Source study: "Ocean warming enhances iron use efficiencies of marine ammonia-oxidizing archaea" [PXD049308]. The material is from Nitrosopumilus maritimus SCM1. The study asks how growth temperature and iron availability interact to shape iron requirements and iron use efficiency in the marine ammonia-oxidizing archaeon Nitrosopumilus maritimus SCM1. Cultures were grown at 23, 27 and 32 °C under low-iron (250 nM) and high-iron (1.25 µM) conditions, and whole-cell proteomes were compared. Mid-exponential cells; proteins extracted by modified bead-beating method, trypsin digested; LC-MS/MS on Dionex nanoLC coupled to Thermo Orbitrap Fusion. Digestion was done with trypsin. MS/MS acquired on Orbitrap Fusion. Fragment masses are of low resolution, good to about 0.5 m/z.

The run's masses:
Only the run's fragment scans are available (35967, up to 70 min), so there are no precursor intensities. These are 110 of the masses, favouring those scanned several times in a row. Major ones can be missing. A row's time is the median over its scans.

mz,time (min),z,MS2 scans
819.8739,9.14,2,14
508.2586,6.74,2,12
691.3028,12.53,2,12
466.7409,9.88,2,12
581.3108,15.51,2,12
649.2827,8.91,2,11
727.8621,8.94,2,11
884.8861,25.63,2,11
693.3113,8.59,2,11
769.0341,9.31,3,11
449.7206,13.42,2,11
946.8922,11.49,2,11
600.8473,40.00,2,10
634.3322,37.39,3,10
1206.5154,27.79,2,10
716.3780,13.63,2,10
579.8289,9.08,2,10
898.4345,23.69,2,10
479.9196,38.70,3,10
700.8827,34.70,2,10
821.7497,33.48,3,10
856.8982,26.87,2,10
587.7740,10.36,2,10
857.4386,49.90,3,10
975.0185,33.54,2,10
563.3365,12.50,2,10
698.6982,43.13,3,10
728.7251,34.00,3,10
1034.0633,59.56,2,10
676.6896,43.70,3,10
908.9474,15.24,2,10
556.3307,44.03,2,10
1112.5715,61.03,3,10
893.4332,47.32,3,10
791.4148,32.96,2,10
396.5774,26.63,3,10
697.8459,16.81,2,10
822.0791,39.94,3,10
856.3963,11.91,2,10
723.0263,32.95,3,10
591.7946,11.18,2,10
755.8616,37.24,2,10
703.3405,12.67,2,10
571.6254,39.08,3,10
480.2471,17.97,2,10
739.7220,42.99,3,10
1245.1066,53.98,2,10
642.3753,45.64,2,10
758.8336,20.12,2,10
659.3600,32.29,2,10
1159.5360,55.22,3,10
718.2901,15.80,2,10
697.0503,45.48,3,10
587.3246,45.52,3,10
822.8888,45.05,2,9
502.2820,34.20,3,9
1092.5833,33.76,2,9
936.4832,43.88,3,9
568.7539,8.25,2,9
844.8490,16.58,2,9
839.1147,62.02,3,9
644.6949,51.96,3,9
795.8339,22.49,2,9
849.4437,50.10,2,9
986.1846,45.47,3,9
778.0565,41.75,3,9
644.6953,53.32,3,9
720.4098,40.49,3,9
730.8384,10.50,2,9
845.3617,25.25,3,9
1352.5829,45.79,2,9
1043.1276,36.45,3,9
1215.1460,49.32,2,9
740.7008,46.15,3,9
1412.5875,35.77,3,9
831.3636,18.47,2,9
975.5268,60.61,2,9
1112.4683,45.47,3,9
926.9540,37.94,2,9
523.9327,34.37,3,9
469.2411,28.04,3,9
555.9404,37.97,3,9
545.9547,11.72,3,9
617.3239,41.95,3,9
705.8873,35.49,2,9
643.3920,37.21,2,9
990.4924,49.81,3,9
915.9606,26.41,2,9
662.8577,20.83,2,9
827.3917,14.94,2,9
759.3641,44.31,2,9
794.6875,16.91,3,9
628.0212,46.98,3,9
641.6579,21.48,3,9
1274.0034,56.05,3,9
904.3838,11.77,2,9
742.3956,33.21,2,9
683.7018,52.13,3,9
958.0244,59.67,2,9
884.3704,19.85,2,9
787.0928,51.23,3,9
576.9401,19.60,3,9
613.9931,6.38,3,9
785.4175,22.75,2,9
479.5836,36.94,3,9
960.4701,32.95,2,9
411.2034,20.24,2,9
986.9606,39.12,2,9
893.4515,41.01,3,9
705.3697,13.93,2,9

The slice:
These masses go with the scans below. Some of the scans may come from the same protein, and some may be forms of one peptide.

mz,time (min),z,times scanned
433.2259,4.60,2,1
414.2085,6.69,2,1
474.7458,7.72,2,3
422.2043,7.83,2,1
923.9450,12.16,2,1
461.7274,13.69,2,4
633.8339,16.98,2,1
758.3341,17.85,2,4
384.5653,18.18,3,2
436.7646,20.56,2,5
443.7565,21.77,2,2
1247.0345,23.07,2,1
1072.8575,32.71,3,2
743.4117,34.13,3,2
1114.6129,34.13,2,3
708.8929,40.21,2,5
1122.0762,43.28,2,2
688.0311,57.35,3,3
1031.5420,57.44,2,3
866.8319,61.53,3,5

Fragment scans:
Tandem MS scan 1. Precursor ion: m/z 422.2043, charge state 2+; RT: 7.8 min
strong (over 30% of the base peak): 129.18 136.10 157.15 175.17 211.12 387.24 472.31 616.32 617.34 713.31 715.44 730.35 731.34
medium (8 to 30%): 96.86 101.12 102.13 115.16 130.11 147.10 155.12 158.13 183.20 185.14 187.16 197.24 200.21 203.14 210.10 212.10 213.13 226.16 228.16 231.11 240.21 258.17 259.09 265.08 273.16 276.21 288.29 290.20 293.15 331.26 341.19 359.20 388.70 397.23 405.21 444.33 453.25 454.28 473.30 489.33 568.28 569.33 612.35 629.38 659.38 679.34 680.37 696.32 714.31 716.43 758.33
Interpreted peaks: {"175.17": "y(1) +R", "276.21": "y(2) +T", "730.35": "y(6)", "568.28": "b(5)", "157.15": "y(1)-H2O", "258.17": "y(2)-H2O", "136.10": "imm. Y", "731.34": "y(6) isotope"}
Match: IM(ox)YSGTR
Match probability: 35%
Also possible: something else, 65%
From: Large ribosomal subunit protein uL13 (rpl13, A9A5C3), if the peptide is right

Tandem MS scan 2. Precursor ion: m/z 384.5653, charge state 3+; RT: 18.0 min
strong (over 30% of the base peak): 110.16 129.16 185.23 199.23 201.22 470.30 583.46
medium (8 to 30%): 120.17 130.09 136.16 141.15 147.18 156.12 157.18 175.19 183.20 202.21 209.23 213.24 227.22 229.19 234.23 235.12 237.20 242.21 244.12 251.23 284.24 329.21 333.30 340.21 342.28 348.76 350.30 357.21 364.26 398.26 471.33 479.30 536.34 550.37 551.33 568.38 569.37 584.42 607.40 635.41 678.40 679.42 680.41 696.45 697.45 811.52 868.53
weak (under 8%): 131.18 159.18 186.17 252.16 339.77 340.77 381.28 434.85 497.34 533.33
Interpreted peaks: {"147.18": "y(1) +K", "234.23": "y(2) +S", "333.30": "y(3) +V", "470.30": "y(4) +H", "583.46": "y(5) +I", "696.45": "y(6) +I", "348.76": "y(6)++", "811.52": "y(7) +D", "868.53": "y(8) +G", "434.85": "y(8)++", "213.24": "b(2) +VI", "284.24": "b(3) +A", "129.16": "y(1)-H2O", "339.77": "y(6)-H2O++", "185.23": "a(2)", "110.16": "imm. H", "471.33": "y(4) isotope", "584.42": "y(5) isotope", "697.45": "y(6) isotope"}
Match: VIAGDIIHVSK
Match probability: 99%
From: Biotin--acetyl-CoA-carboxylase ligase (Nmar_0984, A9A3E8)

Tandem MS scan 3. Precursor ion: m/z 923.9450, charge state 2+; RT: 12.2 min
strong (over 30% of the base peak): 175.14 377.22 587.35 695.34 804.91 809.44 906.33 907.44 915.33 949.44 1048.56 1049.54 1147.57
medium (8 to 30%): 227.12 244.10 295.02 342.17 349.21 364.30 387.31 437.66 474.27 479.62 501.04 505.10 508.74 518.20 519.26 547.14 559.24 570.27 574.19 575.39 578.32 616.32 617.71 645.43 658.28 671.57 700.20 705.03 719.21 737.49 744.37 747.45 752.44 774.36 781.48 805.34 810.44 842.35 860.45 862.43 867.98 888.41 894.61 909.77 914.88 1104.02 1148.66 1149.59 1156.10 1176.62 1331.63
Interpreted peaks: {"175.14": "y(1) +R", "747.45": "y(6)", "862.43": "y(7) +D", "949.44": "y(8) +S", "1048.56": "y(9) +V", "1147.57": "y(10) +V", "1331.63": "y(12) +AL", "695.34": "y(13)++ +G", "752.44": "y(14)++ +D", "587.35": "b(6)", "700.20": "b(7) +L", "616.32": "y(5)-NH3", "781.48": "b(8)-H2O", "559.24": "a(6)", "915.33": "precursor-H2O++", "1049.54": "y(9) isotope", "1148.66": "y(10) isotope"}
Match: IDDDGALVVSDNKDTNR
Match probability: 99%
From: Biotin--acetyl-CoA-carboxylase ligase (Nmar_0984, A9A3E8)

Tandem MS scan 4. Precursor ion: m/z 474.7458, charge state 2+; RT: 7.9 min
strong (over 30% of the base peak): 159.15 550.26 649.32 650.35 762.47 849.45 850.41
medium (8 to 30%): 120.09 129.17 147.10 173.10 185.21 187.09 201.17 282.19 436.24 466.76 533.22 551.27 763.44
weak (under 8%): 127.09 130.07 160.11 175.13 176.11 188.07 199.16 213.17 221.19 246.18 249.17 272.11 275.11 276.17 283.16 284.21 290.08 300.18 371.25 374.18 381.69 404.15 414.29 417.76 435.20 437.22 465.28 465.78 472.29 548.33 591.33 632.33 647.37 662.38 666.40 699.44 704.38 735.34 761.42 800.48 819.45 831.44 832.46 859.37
Interpreted peaks: {"147.10": "y(1) +K", "276.17": "y(2) +E", "436.24": "y(3) +C(cam)", "550.26": "y(4) +N", "649.32": "y(5) +V", "762.47": "y(6) +I", "381.69": "y(6)++", "849.45": "y(7) +S", "187.09": "b(2) +VS", "300.18": "b(3) +I", "129.17": "y(1)-H2O", "533.22": "y(4)-NH3", "632.33": "y(5)-NH3", "831.44": "y(7)-H2O", "282.19": "b(3)-H2O", "159.15": "a(2)", "371.25": "a(4)", "465.78": "precursor-H2O++", "437.22": "y(3) isotope", "551.27": "y(4) isotope", "650.35": "y(5) isotope", "763.44": "y(6) isotope", "850.41": "y(7) isotope"}
Match: VSIVNC(cam)EK
Match probability: 99%
From: Large ribosomal subunit protein uL13 (rpl13, A9A5C3)

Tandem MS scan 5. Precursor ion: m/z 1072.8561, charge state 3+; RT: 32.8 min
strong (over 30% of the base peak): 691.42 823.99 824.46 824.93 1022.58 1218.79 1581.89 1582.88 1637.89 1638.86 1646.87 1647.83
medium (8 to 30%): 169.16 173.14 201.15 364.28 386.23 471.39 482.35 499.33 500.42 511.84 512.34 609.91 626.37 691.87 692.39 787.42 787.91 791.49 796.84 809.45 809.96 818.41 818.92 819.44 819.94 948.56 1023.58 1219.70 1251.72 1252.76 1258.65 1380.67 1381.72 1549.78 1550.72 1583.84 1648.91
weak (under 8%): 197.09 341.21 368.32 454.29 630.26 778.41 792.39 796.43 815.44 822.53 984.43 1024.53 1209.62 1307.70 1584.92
Interpreted peaks: {"1251.72": "y(12)", "626.37": "y(12)++", "1380.67": "y(13) +E", "341.21": "b(3) +VLK", "454.29": "b(4) +I", "1252.76": "y(12) isotope"}
Match: VLKIFEMMDLMNIEEEETTTNIDSVGSK
Match probability: 25%
Also possible: something else, 75%
From: Uncharacterized protein (Nmar_1799, A9A3Z5), if the peptide is right

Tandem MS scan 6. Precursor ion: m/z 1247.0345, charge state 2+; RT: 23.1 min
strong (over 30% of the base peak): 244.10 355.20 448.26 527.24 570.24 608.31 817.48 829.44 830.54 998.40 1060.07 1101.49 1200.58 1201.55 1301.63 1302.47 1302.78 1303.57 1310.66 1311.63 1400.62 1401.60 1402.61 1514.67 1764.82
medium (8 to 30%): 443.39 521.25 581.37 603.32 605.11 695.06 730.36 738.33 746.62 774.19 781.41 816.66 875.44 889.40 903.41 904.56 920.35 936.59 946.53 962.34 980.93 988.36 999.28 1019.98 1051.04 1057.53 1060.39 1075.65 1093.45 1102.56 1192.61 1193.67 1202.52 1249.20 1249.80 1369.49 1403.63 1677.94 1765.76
Interpreted peaks: {"448.26": "y(4)", "608.31": "y(5) +C(cam)", "998.40": "y(8) +TC(cam)E", "1200.58": "y(10) +SD", "1301.63": "y(11) +T", "1400.62": "y(12) +V", "946.53": "y(16)++", "730.36": "b(7)", "817.48": "b(8) +S", "1093.45": "b(10) +YI", "1192.61": "b(11) +V", "244.10": "b(3)-H2O", "962.34": "b(9)-H2O", "1075.65": "b(10)-H2O", "999.28": "y(8) isotope", "1193.67": "b(11) isotope", "1302.47": "y(11) isotope"}
Match: SSSNPEQSYIVTSDTC(cam)EC(cam)PGFK
Match probability: 90%
From: SWIM-type domain-containing protein (Nmar_0721, A9A4C8)

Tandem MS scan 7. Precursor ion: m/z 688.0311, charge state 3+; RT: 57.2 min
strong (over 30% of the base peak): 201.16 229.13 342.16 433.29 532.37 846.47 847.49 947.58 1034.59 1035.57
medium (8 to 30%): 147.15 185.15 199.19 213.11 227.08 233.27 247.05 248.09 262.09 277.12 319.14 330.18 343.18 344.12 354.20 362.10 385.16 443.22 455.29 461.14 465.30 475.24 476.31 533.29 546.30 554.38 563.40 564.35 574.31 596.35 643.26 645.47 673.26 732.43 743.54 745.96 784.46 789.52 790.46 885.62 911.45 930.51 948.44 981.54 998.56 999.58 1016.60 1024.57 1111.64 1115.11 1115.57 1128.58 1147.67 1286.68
Interpreted peaks: {"147.15": "y(1) +K", "248.09": "y(2) +T", "319.14": "y(3) +A", "433.29": "y(4) +N", "532.37": "y(5) +V", "645.47": "y(6) +I", "732.43": "y(7) +S", "789.52": "y(8) +G", "846.47": "y(9) +G", "947.58": "y(10) +T", "1034.59": "y(11) +S", "1147.67": "y(12) +I", "574.31": "y(12)++", "229.13": "b(2) +DL", "342.16": "b(3) +I", "455.29": "b(4) +L", "554.38": "b(5) +V", "784.46": "b(7) +DD", "1115.57": "b(10) +MIS", "930.51": "y(10)-NH3", "1016.60": "y(11)-H2O", "201.16": "a(2)", "533.29": "y(5) isotope", "790.46": "y(8) isotope", "847.49": "y(9) isotope", "948.44": "y(10) isotope", "1035.57": "y(11) isotope"}
Match: DLILVDDMISTGGSIVNATK
Match probability: 99%
From: Ribose-phosphate pyrophosphokinase (Nmar_1774, A9A3X0)

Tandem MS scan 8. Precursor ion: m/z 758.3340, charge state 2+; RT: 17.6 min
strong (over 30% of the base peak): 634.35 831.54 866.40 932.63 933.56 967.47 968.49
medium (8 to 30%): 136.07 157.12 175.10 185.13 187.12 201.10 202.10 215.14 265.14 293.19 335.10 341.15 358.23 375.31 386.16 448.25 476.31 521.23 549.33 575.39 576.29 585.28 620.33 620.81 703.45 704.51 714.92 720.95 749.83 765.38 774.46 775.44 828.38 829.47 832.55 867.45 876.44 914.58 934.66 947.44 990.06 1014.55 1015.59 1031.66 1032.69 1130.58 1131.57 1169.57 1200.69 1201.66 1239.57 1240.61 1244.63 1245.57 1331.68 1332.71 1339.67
Interpreted peaks: {"175.10": "y(1) +R", "335.10": "y(2) +C(cam)", "448.25": "y(3) +L", "634.35": "y(5) +GE", "765.38": "y(6) +M", "866.40": "y(7) +T", "967.47": "y(8) +T", "1130.58": "y(9) +Y", "1244.63": "y(10) +N", "1331.68": "y(11) +S", "714.92": "y(12)++ +P", "185.13": "b(2) +SP", "386.16": "b(4) +SN", "549.33": "b(5) +Y", "358.23": "a(4)", "521.23": "a(5)", "157.12": "a(2) or y(1)-H2O", "136.07": "imm. Y", "867.45": "y(7) isotope", "968.49": "y(8) isotope", "1131.57": "y(9) isotope", "1245.57": "y(10) isotope", "1332.71": "y(11) isotope"}
Match: SPSNYTTMGELC(cam)R
Match probability: 99%
From: Large ribosomal subunit protein uL13 (rpl13, A9A5C3)

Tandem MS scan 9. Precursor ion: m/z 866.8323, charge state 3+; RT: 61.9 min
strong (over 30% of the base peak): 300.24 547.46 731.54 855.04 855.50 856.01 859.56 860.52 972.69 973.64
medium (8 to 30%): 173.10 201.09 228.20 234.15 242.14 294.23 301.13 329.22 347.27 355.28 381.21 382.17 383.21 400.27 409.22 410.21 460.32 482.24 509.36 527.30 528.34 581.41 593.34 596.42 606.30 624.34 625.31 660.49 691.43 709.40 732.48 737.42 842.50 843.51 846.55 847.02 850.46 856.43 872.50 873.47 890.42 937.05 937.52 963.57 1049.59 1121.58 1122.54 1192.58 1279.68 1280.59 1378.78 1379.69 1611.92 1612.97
Interpreted peaks: {"234.15": "y(2) +SK", "347.27": "y(3) +I", "460.32": "y(4) +L", "547.46": "y(5) +S", "660.49": "y(6) +L", "731.54": "y(7) +A", "859.56": "y(8) +Q", "972.69": "y(9) +I", "1611.92": "y(15)", "855.04": "y(16)++ +P", "201.09": "b(2) +SI", "300.24": "b(3) +V", "527.30": "b(5) +VQ", "890.42": "b(8) +SIY", "329.22": "y(3)-H2O", "842.50": "y(8)-NH3", "381.21": "b(4)-H2O", "509.36": "b(5)-H2O", "596.42": "b(6)-H2O", "709.40": "b(7)-H2O", "872.50": "b(8)-H2O", "873.47": "b(8)-NH3", "691.43": "b(13)-H2O++", "173.10": "a(2)", "732.48": "y(7) isotope", "843.51": "y(8)-NH3 isotope", "860.52": "y(8) isotope", "973.64": "y(9) isotope", "1612.97": "y(15) isotope"}
Match: SIVVQSIYPPVDTNLIQALSLISK
Match probability: 99%
From: Ribose-phosphate pyrophosphokinase (Nmar_1774, A9A3X0)

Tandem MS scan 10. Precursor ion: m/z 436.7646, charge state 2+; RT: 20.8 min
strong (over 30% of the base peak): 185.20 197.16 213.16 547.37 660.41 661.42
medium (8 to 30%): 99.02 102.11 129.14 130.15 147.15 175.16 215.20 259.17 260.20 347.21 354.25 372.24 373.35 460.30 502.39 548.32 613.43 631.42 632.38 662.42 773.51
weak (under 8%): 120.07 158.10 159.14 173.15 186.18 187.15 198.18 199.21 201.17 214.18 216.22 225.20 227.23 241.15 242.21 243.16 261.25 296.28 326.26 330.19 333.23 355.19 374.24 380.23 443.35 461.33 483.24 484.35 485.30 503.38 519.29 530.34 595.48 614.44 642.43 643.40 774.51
Interpreted peaks: {"147.15": "y(1) +K", "260.20": "y(2) +L", "374.24": "y(3) +N", "502.39": "y(4) +K", "631.42": "y(5) +E", "129.14": "y(1)-H2O", "484.35": "y(4)-H2O", "225.20": "b(2)-NH3", "354.25": "b(3)-NH3", "613.43": "b(5) or y(5)-H2O", "355.19": "b(3)-NH3 isotope", "503.38": "y(4) isotope"}
Match: QIEKNLK
Match probability: 95%
From: Biotin--acetyl-CoA-carboxylase ligase (Nmar_0984, A9A3E8)

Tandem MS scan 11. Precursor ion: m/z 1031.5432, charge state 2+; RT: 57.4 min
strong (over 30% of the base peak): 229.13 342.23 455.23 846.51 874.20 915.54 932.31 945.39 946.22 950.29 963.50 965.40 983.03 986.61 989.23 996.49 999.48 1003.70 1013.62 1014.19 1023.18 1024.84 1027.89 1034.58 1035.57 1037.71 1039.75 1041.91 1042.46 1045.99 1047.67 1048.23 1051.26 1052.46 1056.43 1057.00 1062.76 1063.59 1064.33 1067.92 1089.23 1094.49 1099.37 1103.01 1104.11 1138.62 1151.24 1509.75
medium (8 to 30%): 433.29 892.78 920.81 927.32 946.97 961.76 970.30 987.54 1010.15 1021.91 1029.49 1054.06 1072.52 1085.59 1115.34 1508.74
Same neutral mass as scan 7, in a different charge state and at about the same time. Recurring here: that scan's b(2), b(3), b(4), b(10), y(4), y(9) and y(11).
Interpreted peaks: {"433.29": "y(4)", "846.51": "y(9)", "1034.58": "y(11) +ST", "1508.74": "y(15)", "229.13": "b(2) +DL", "342.23": "b(3) +I", "455.23": "b(4) +L", "915.54": "b(8)", "1115.34": "b(10) +IS", "1035.57": "y(11) isotope", "1509.75": "y(15) isotope"}
Match: DLILVDDMISTGGSIVNATK
Match probability: 90%
From: Ribose-phosphate pyrophosphokinase (Nmar_1774, A9A3X0)

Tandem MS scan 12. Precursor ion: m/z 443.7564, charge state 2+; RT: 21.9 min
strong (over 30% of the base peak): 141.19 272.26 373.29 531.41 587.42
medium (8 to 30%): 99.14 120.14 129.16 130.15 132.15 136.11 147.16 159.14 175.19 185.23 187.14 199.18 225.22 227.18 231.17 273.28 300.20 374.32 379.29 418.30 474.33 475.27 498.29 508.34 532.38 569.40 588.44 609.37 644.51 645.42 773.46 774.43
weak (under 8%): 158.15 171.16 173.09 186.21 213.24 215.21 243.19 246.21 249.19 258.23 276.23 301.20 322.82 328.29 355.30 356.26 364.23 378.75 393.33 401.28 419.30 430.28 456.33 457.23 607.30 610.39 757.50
Interpreted peaks: {"147.16": "y(1) +K", "276.23": "y(2) +E", "373.29": "y(3) +P", "474.33": "y(4) +T", "587.42": "y(5) +I", "773.46": "y(6) +W", "300.20": "b(2) +LW", "129.16": "y(1)-H2O", "258.23": "y(2)-H2O", "355.30": "y(3)-H2O", "356.26": "y(3)-NH3", "456.33": "y(4)-H2O", "457.23": "y(4)-NH3", "569.40": "y(5)-H2O", "272.26": "a(2)", "159.14": "imm. W", "374.32": "y(3) isotope", "475.27": "y(4) isotope", "588.44": "y(5) isotope", "774.43": "y(6) isotope"}
Match: LWITPEK
Match probability: 99%
From: Uncharacterized protein (Nmar_1270, A9A1I7)

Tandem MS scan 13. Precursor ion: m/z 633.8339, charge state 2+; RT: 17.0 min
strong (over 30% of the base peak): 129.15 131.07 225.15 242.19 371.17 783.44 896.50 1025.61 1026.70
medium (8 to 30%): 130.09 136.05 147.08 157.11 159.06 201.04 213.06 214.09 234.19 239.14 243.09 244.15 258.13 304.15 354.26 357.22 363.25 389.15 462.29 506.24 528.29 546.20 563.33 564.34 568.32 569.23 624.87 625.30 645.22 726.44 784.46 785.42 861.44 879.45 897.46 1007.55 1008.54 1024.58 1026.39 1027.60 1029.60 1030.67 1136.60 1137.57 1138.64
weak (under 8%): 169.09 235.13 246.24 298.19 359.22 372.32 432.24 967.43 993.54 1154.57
Interpreted peaks: {"147.08": "y(1) +K", "234.19": "y(2) +S", "363.25": "y(3) +E", "462.29": "y(4) +V", "563.33": "y(5) +T", "726.44": "y(6) +Y", "783.44": "y(7) +G", "896.50": "y(8) +L", "1025.61": "y(9) +E", "242.19": "b(2) +IQ", "371.17": "b(3) +E", "129.15": "y(1)-H2O", "879.45": "y(8)-NH3", "1007.55": "y(9)-H2O", "1008.54": "y(9)-NH3", "1136.60": "y(10)-NH3", "225.15": "b(2)-NH3", "354.26": "b(3)-NH3", "624.87": "precursor-H2O++", "136.05": "imm. Y", "372.32": "b(3) isotope", "564.34": "y(5) isotope", "784.46": "y(7) isotope", "897.46": "y(8) isotope", "1137.57": "y(10)-NH3 isotope"}
Match: IQELGYTVESK
Match probability: 99%
From: Biotin--acetyl-CoA-carboxylase ligase (Nmar_0984, A9A3E8)

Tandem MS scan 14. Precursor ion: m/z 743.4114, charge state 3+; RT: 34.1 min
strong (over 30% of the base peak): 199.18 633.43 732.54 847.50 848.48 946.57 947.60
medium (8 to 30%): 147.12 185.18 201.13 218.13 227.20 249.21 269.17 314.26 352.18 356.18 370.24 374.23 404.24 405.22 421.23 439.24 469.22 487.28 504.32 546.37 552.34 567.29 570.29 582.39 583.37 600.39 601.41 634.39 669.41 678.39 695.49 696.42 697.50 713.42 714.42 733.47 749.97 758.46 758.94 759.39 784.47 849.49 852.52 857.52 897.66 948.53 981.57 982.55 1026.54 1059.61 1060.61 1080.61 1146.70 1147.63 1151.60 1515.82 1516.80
Interpreted peaks: {"147.12": "y(1) +K", "218.13": "y(2) +A", "546.37": "y(5) +NTI", "633.43": "y(6) +S", "732.54": "y(7) +V", "847.50": "y(8) +D", "946.57": "y(9) +V", "1059.61": "y(10) +I", "1146.70": "y(11) +S", "1515.82": "y(15)", "758.46": "y(15)++", "227.20": "b(2) +II", "314.26": "b(3) +S", "600.39": "b(6) +ANT", "713.42": "b(7) +I", "981.57": "b(10) +PGN", "201.13": "y(2)-NH3", "582.39": "b(6)-H2O", "695.49": "b(7)-H2O", "696.42": "b(7)-NH3", "199.18": "a(2)", "634.39": "y(6) isotope", "697.50": "b(7)-NH3 isotope", "733.47": "y(7) isotope", "848.48": "y(8) isotope", "947.60": "y(9) isotope", "982.55": "b(10) isotope", "1060.61": "y(10) isotope", "1147.63": "y(11) isotope", "1516.80": "y(15) isotope"}
Match: IISANTIPGNTSIVDVSNTIAK
Match probability: 99%
From: Ribose-phosphate pyrophosphokinase (Nmar_1774, A9A3X0)

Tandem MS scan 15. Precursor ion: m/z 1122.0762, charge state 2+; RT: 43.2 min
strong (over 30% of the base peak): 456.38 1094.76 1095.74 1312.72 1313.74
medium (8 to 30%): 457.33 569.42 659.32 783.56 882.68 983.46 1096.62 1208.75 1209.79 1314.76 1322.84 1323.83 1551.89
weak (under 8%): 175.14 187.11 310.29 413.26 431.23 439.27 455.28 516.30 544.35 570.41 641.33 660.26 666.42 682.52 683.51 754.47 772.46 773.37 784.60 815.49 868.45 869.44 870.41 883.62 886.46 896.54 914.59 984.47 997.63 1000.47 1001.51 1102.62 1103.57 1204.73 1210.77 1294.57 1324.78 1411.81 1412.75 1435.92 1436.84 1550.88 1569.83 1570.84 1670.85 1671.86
Interpreted peaks: {"175.14": "y(1) +R", "666.42": "y(6)", "868.45": "y(8) +SD", "1102.62": "y(10) +SF", "1312.72": "y(12) +PI", "1411.81": "y(13) +V", "1569.83": "y(15) +GT", "1670.85": "y(16) +T", "1294.57": "y(12)-H2O", "1551.89": "y(15)-H2O", "310.29": "b(3)-H2O", "815.49": "b(8)-NH3", "914.59": "b(9)-NH3", "187.11": "a(2)", "431.23": "a(4)", "1000.47": "a(10)", "1103.57": "y(10) isotope", "1313.74": "y(12) isotope", "1570.84": "y(15) isotope", "1671.86": "y(16) isotope"}
Match: ITIMNTGTVPISFSDASYGLR
Match probability: 90%
From: Intracellular proteinase inhibitor BsuPI domain-containing protein (Nmar_0407, A9A5A4)

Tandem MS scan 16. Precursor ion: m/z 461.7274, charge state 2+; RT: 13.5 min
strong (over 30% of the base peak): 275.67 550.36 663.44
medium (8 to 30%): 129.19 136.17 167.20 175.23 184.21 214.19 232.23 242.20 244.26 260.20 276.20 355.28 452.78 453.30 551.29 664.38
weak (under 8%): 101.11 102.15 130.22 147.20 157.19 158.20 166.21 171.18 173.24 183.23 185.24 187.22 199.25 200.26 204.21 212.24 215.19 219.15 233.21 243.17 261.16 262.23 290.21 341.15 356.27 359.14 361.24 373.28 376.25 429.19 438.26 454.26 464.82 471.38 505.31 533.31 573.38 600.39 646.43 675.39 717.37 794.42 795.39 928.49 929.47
Interpreted peaks: {"175.23": "y(1) +R", "290.21": "y(2) +D", "550.36": "y(4) +PY", "275.67": "y(4)++", "663.44": "y(5) +L", "794.42": "y(6) +M", "260.20": "b(2) +QM", "373.28": "b(3) +L", "157.19": "y(1)-H2O", "533.31": "y(4)-NH3", "646.43": "y(5)-NH3", "242.20": "b(2)-H2O", "355.28": "b(3)-H2O", "101.11": "a(1)", "232.23": "a(2)", "452.78": "precursor-H2O++", "136.17": "imm. Y", "551.29": "y(4) isotope", "664.38": "y(5) isotope", "795.39": "y(6) isotope"}
Match: QMLPYDR
Match probability: 99%
From: Large ribosomal subunit protein uL13 (rpl13, A9A5C3)

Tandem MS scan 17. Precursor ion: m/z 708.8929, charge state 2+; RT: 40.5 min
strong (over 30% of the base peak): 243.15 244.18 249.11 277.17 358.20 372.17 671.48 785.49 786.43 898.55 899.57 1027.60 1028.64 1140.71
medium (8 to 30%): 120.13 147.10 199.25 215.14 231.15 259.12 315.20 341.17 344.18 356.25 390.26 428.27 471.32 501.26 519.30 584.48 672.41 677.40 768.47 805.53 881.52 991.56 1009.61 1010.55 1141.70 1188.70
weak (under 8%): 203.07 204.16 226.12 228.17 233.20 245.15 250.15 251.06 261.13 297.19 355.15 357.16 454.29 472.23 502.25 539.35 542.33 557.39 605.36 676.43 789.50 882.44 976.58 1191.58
Interpreted peaks: {"147.10": "y(1) +K", "244.18": "y(2) +P", "358.20": "y(3) +N", "471.32": "y(4) +I", "584.48": "y(5) +I", "671.48": "y(6) +S", "785.49": "y(7) +N", "898.55": "y(8) +I", "1027.60": "y(9) +E", "1140.71": "y(10) +L", "277.17": "b(2) +EF", "390.26": "b(3) +L", "519.30": "b(4) +E", "226.12": "y(2)-H2O", "341.17": "y(3)-NH3", "454.29": "y(4)-NH3", "768.47": "y(7)-NH3", "881.52": "y(8)-NH3", "1009.61": "y(9)-H2O", "1010.55": "y(9)-NH3", "259.12": "b(2)-H2O", "372.17": "b(3)-H2O", "501.26": "b(4)-H2O", "249.11": "a(2)", "120.13": "imm. F", "472.23": "y(4) isotope", "672.41": "y(6) isotope", "786.43": "y(7) isotope", "882.44": "y(8)-NH3 isotope", "899.57": "y(8) isotope", "1028.64": "y(9) isotope", "1141.70": "y(10) isotope"}
Match: EFLEINSIINPK
Match probability: 99%
From: Large ribosomal subunit protein uL13 (rpl13, A9A5C3)

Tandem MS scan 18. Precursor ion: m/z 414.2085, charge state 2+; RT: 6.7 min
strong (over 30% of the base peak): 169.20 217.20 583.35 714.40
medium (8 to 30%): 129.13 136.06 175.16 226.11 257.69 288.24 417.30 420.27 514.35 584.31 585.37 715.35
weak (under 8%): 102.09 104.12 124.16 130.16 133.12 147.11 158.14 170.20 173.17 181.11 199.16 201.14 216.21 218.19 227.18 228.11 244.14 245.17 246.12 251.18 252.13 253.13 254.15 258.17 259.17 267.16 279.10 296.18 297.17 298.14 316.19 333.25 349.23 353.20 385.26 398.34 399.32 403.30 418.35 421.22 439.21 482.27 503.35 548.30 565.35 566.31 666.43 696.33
Interpreted peaks: {"175.16": "y(1) +R", "333.25": "y(3) +GT", "420.27": "y(4) +S", "583.35": "y(5) +Y", "714.40": "y(6) +M", "245.17": "b(2) +IM", "158.14": "y(1)-NH3", "258.17": "y(2)-H2O", "259.17": "y(2)-NH3", "316.19": "y(3)-NH3", "565.35": "y(5)-H2O", "566.31": "y(5)-NH3", "696.33": "y(6)-H2O", "217.20": "a(2)", "104.12": "imm. M", "136.06": "imm. Y", "421.22": "y(4) isotope", "584.31": "y(5) isotope", "715.35": "y(6) isotope"}
Match: IMYSGTR
Match probability: 99%
From: Large ribosomal subunit protein uL13 (rpl13, A9A5C3)

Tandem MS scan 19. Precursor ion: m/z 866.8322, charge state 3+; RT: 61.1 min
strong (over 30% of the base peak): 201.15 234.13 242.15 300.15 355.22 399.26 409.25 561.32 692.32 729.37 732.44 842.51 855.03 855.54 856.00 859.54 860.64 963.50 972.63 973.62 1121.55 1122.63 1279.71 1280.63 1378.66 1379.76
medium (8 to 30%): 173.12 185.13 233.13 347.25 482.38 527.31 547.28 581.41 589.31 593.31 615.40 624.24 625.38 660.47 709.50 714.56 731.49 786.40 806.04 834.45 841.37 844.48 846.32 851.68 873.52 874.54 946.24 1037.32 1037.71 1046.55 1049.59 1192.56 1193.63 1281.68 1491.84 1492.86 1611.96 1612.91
Same precursor as scan 9. Shared peaks include that scan's y(3), y(5), y(6), y(7), y(8), y(9), y(15) and y(16)++.
Interpreted peaks: {"234.13": "y(2) +SK", "347.25": "y(3) +I", "547.28": "y(5) +SL", "660.47": "y(6) +L", "731.49": "y(7) +A", "859.54": "y(8) +Q", "972.63": "y(9) +I", "1611.96": "y(15)", "855.03": "y(16)++ +P", "201.15": "b(2) +SI", "300.15": "b(3) +V", "399.26": "b(4) +V", "527.31": "b(5) +Q", "842.51": "y(8)-NH3", "709.50": "b(7)-H2O", "873.52": "b(8)-NH3", "173.12": "a(2)", "860.64": "y(8) isotope", "973.62": "y(9) isotope"}
Match: SIVVQSIYPPVDTNLIQALSLISK
Match probability: 99%
From: Ribose-phosphate pyrophosphokinase (Nmar_1774, A9A3X0)

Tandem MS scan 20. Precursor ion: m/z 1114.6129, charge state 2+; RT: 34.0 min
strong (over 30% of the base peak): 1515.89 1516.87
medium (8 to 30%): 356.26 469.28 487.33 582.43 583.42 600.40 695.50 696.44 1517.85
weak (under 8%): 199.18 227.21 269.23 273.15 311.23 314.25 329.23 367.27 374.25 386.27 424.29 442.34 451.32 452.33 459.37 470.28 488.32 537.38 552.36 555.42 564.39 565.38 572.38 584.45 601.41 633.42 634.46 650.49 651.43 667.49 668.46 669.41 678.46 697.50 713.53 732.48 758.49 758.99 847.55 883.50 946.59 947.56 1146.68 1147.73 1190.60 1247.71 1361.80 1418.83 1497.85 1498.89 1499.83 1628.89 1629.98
Same neutral mass as scan 14, at another charge and at about the same time. Recurring here: scan 14's b(7), y(6), y(7), y(8), y(9), y(11), y(15) and y(15)++.
Interpreted peaks: {"633.42": "y(6)", "732.48": "y(7) +V", "847.55": "y(8) +D", "946.59": "y(9) +V", "1146.68": "y(11) +SI", "1247.71": "y(12) +T", "1361.80": "y(13) +N", "1418.83": "y(14) +G", "1515.89": "y(15) +P", "758.49": "y(15)++", "1628.89": "y(16) +I", "227.21": "b(2) +II", "600.40": "b(6)", "713.53": "b(7) +I", "1497.85": "y(15)-H2O", "1498.89": "y(15)-NH3", "367.27": "b(4)-H2O", "582.43": "b(6)-H2O", "695.50": "b(7)-H2O", "696.44": "b(7)-NH3", "199.18": "a(2)", "572.38": "a(6)", "601.41": "b(6) isotope", "634.46": "y(6) isotope", "697.50": "b(7)-NH3 isotope", "947.56": "y(9) isotope", "1147.73": "y(11) isotope", "1499.83": "y(15)-NH3 isotope", "1516.87": "y(15) isotope", "1629.98": "y(16) isotope"}
Match: IISANTIPGNTSIVDVSNTIAK
Match probability: 99%
From: Ribose-phosphate pyrophosphokinase (Nmar_1774, A9A3X0)

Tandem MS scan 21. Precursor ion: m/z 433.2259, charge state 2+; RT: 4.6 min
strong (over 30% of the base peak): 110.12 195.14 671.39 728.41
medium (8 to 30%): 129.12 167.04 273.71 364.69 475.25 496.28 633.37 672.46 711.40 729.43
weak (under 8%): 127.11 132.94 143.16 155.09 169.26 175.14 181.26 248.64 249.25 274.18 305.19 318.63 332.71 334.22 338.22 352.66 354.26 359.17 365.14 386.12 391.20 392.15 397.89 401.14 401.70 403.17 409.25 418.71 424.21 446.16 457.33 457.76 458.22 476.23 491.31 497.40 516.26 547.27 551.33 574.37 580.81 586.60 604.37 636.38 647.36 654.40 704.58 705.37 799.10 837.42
Interpreted peaks: {"175.14": "y(1) +R", "338.22": "y(2) +Y", "475.25": "y(3) +H", "574.37": "y(4) +V", "671.39": "y(5) +P", "728.41": "y(6) +G", "364.69": "y(6)++", "195.14": "b(2) +HG", "391.20": "b(4) +PV", "457.33": "y(3)-H2O", "654.40": "y(5)-NH3", "711.40": "y(6)-NH3", "274.18": "b(3)-H2O", "167.04": "a(2)", "672.46": "y(5) isotope", "729.43": "y(6) isotope"}
Match: HGPVHYR
Match probability: 99%
From: Large ribosomal subunit protein uL13 (rpl13, A9A5C3)

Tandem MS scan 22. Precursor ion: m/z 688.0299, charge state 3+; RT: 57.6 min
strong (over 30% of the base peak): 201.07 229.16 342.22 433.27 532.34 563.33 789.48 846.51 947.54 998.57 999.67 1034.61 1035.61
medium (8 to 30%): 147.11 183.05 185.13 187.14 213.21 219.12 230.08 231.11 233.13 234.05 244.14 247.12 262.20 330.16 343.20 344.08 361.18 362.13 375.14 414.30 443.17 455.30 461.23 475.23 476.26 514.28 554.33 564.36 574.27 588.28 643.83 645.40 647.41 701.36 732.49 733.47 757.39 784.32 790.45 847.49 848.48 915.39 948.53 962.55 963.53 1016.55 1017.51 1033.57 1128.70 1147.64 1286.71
Same precursor as scan 7 and at about the same time. The peaks in common include scan 7's y(6), y(7), y(8), y(9), y(10), y(11), y(12) and y(12)++.
Interpreted peaks: {"147.11": "y(1) +K", "433.27": "y(4) +NAT", "532.34": "y(5) +V", "645.40": "y(6) +I", "732.49": "y(7) +S", "789.48": "y(8) +G", "846.51": "y(9) +G", "947.54": "y(10) +T", "1034.61": "y(11) +S", "1147.64": "y(12) +I", "574.27": "y(12)++", "229.16": "b(2) +DL", "342.22": "b(3) +I", "455.30": "b(4) +L", "554.33": "b(5) +V", "784.32": "b(7) +DD", "915.39": "b(8) +M", "1016.55": "y(11)-H2O", "1017.51": "y(11)-NH3", "201.07": "a(2)", "847.49": "y(9) isotope", "948.53": "y(10) isotope", "1035.61": "y(11) isotope"}
Match: DLILVDDMISTGGSIVNATK
Match probability: 99%
From: Ribose-phosphate pyrophosphokinase (Nmar_1774, A9A3X0)

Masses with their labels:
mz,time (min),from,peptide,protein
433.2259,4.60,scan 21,HGPVHYR,rpl13
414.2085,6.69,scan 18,IMYSGTR,rpl13
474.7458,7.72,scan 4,VSIVNC(cam)EK,rpl13
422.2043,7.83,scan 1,IM(ox)YSGTR (only a guess),"rpl13, if the peptide is right"
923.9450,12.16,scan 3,IDDDGALVVSDNKDTNR,Biotin--acetyl-CoA-carboxylase ligase (A9A3E8)
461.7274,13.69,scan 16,QMLPYDR,rpl13
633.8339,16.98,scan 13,IQELGYTVESK,Biotin--acetyl-CoA-carboxylase ligase (A9A3E8)
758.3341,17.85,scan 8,SPSNYTTMGELC(cam)R,rpl13
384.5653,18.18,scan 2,VIAGDIIHVSK,Biotin--acetyl-CoA-carboxylase ligase (A9A3E8)
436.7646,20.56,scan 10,QIEKNLK,Biotin--acetyl-CoA-carboxylase ligase (A9A3E8)
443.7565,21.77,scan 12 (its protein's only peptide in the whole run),LWITPEK,Uncharacterized protein (A9A1I7) (rests on one peptide)
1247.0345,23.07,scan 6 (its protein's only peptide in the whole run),SSSNPEQSYIVTSDTC(cam)EC(cam)PGFK,SWIM-type domain-containing protein (A9A4C8) (rests on one peptide)
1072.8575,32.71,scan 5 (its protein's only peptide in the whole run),VLKIFEMMDLMNIEEEETTTNIDSVGSK (only a guess),"Uncharacterized protein (A9A3Z5), if the peptide is right (rests on one peptide)"
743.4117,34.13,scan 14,IISANTIPGNTSIVDVSNTIAK,Ribose-phosphate pyrophosphokinase (A9A3X0)
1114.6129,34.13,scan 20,IISANTIPGNTSIVDVSNTIAK,Ribose-phosphate pyrophosphokinase (A9A3X0)
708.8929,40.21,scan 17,EFLEINSIINPK,rpl13
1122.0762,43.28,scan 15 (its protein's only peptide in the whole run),ITIMNTGTVPISFSDASYGLR,Intracellular proteinase inhibitor BsuPI domain-containing protein (A9A5A4) (rests on one peptide)
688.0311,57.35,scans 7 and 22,DLILVDDMISTGGSIVNATK,Ribose-phosphate pyrophosphokinase (A9A3X0)
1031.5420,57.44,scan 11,DLILVDDMISTGGSIVNATK,Ribose-phosphate pyrophosphokinase (A9A3X0)
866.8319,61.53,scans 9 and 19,SIVVQSIYPPVDTNLIQALSLISK,Ribose-phosphate pyrophosphokinase (A9A3X0)

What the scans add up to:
- Scans 2, 3, 10 and 13: 4 peptides of Biotin--acetyl-CoA-carboxylase ligase (Nmar_0984, A9A3E8). These scans cover residues 49-59, 225-231 and 308-335 of its 335 residues.
- Scans 4, 8, 16, 17, 18 and 21: 6 peptides of Large ribosomal subunit protein uL13 (rpl13, A9A5C3). These scans cover residues 40-54, 63-81, 93-99 and 136-148 of its 154 residues. Scan 1 may belong here too.
- Scans 7, 9, 11, 14, 19, 20 and 22: 3 peptides of Ribose-phosphate pyrophosphokinase (Nmar_1774, A9A3X0). These scans cover residues 54-77, 214-233 and 268-289 of its 292 residues.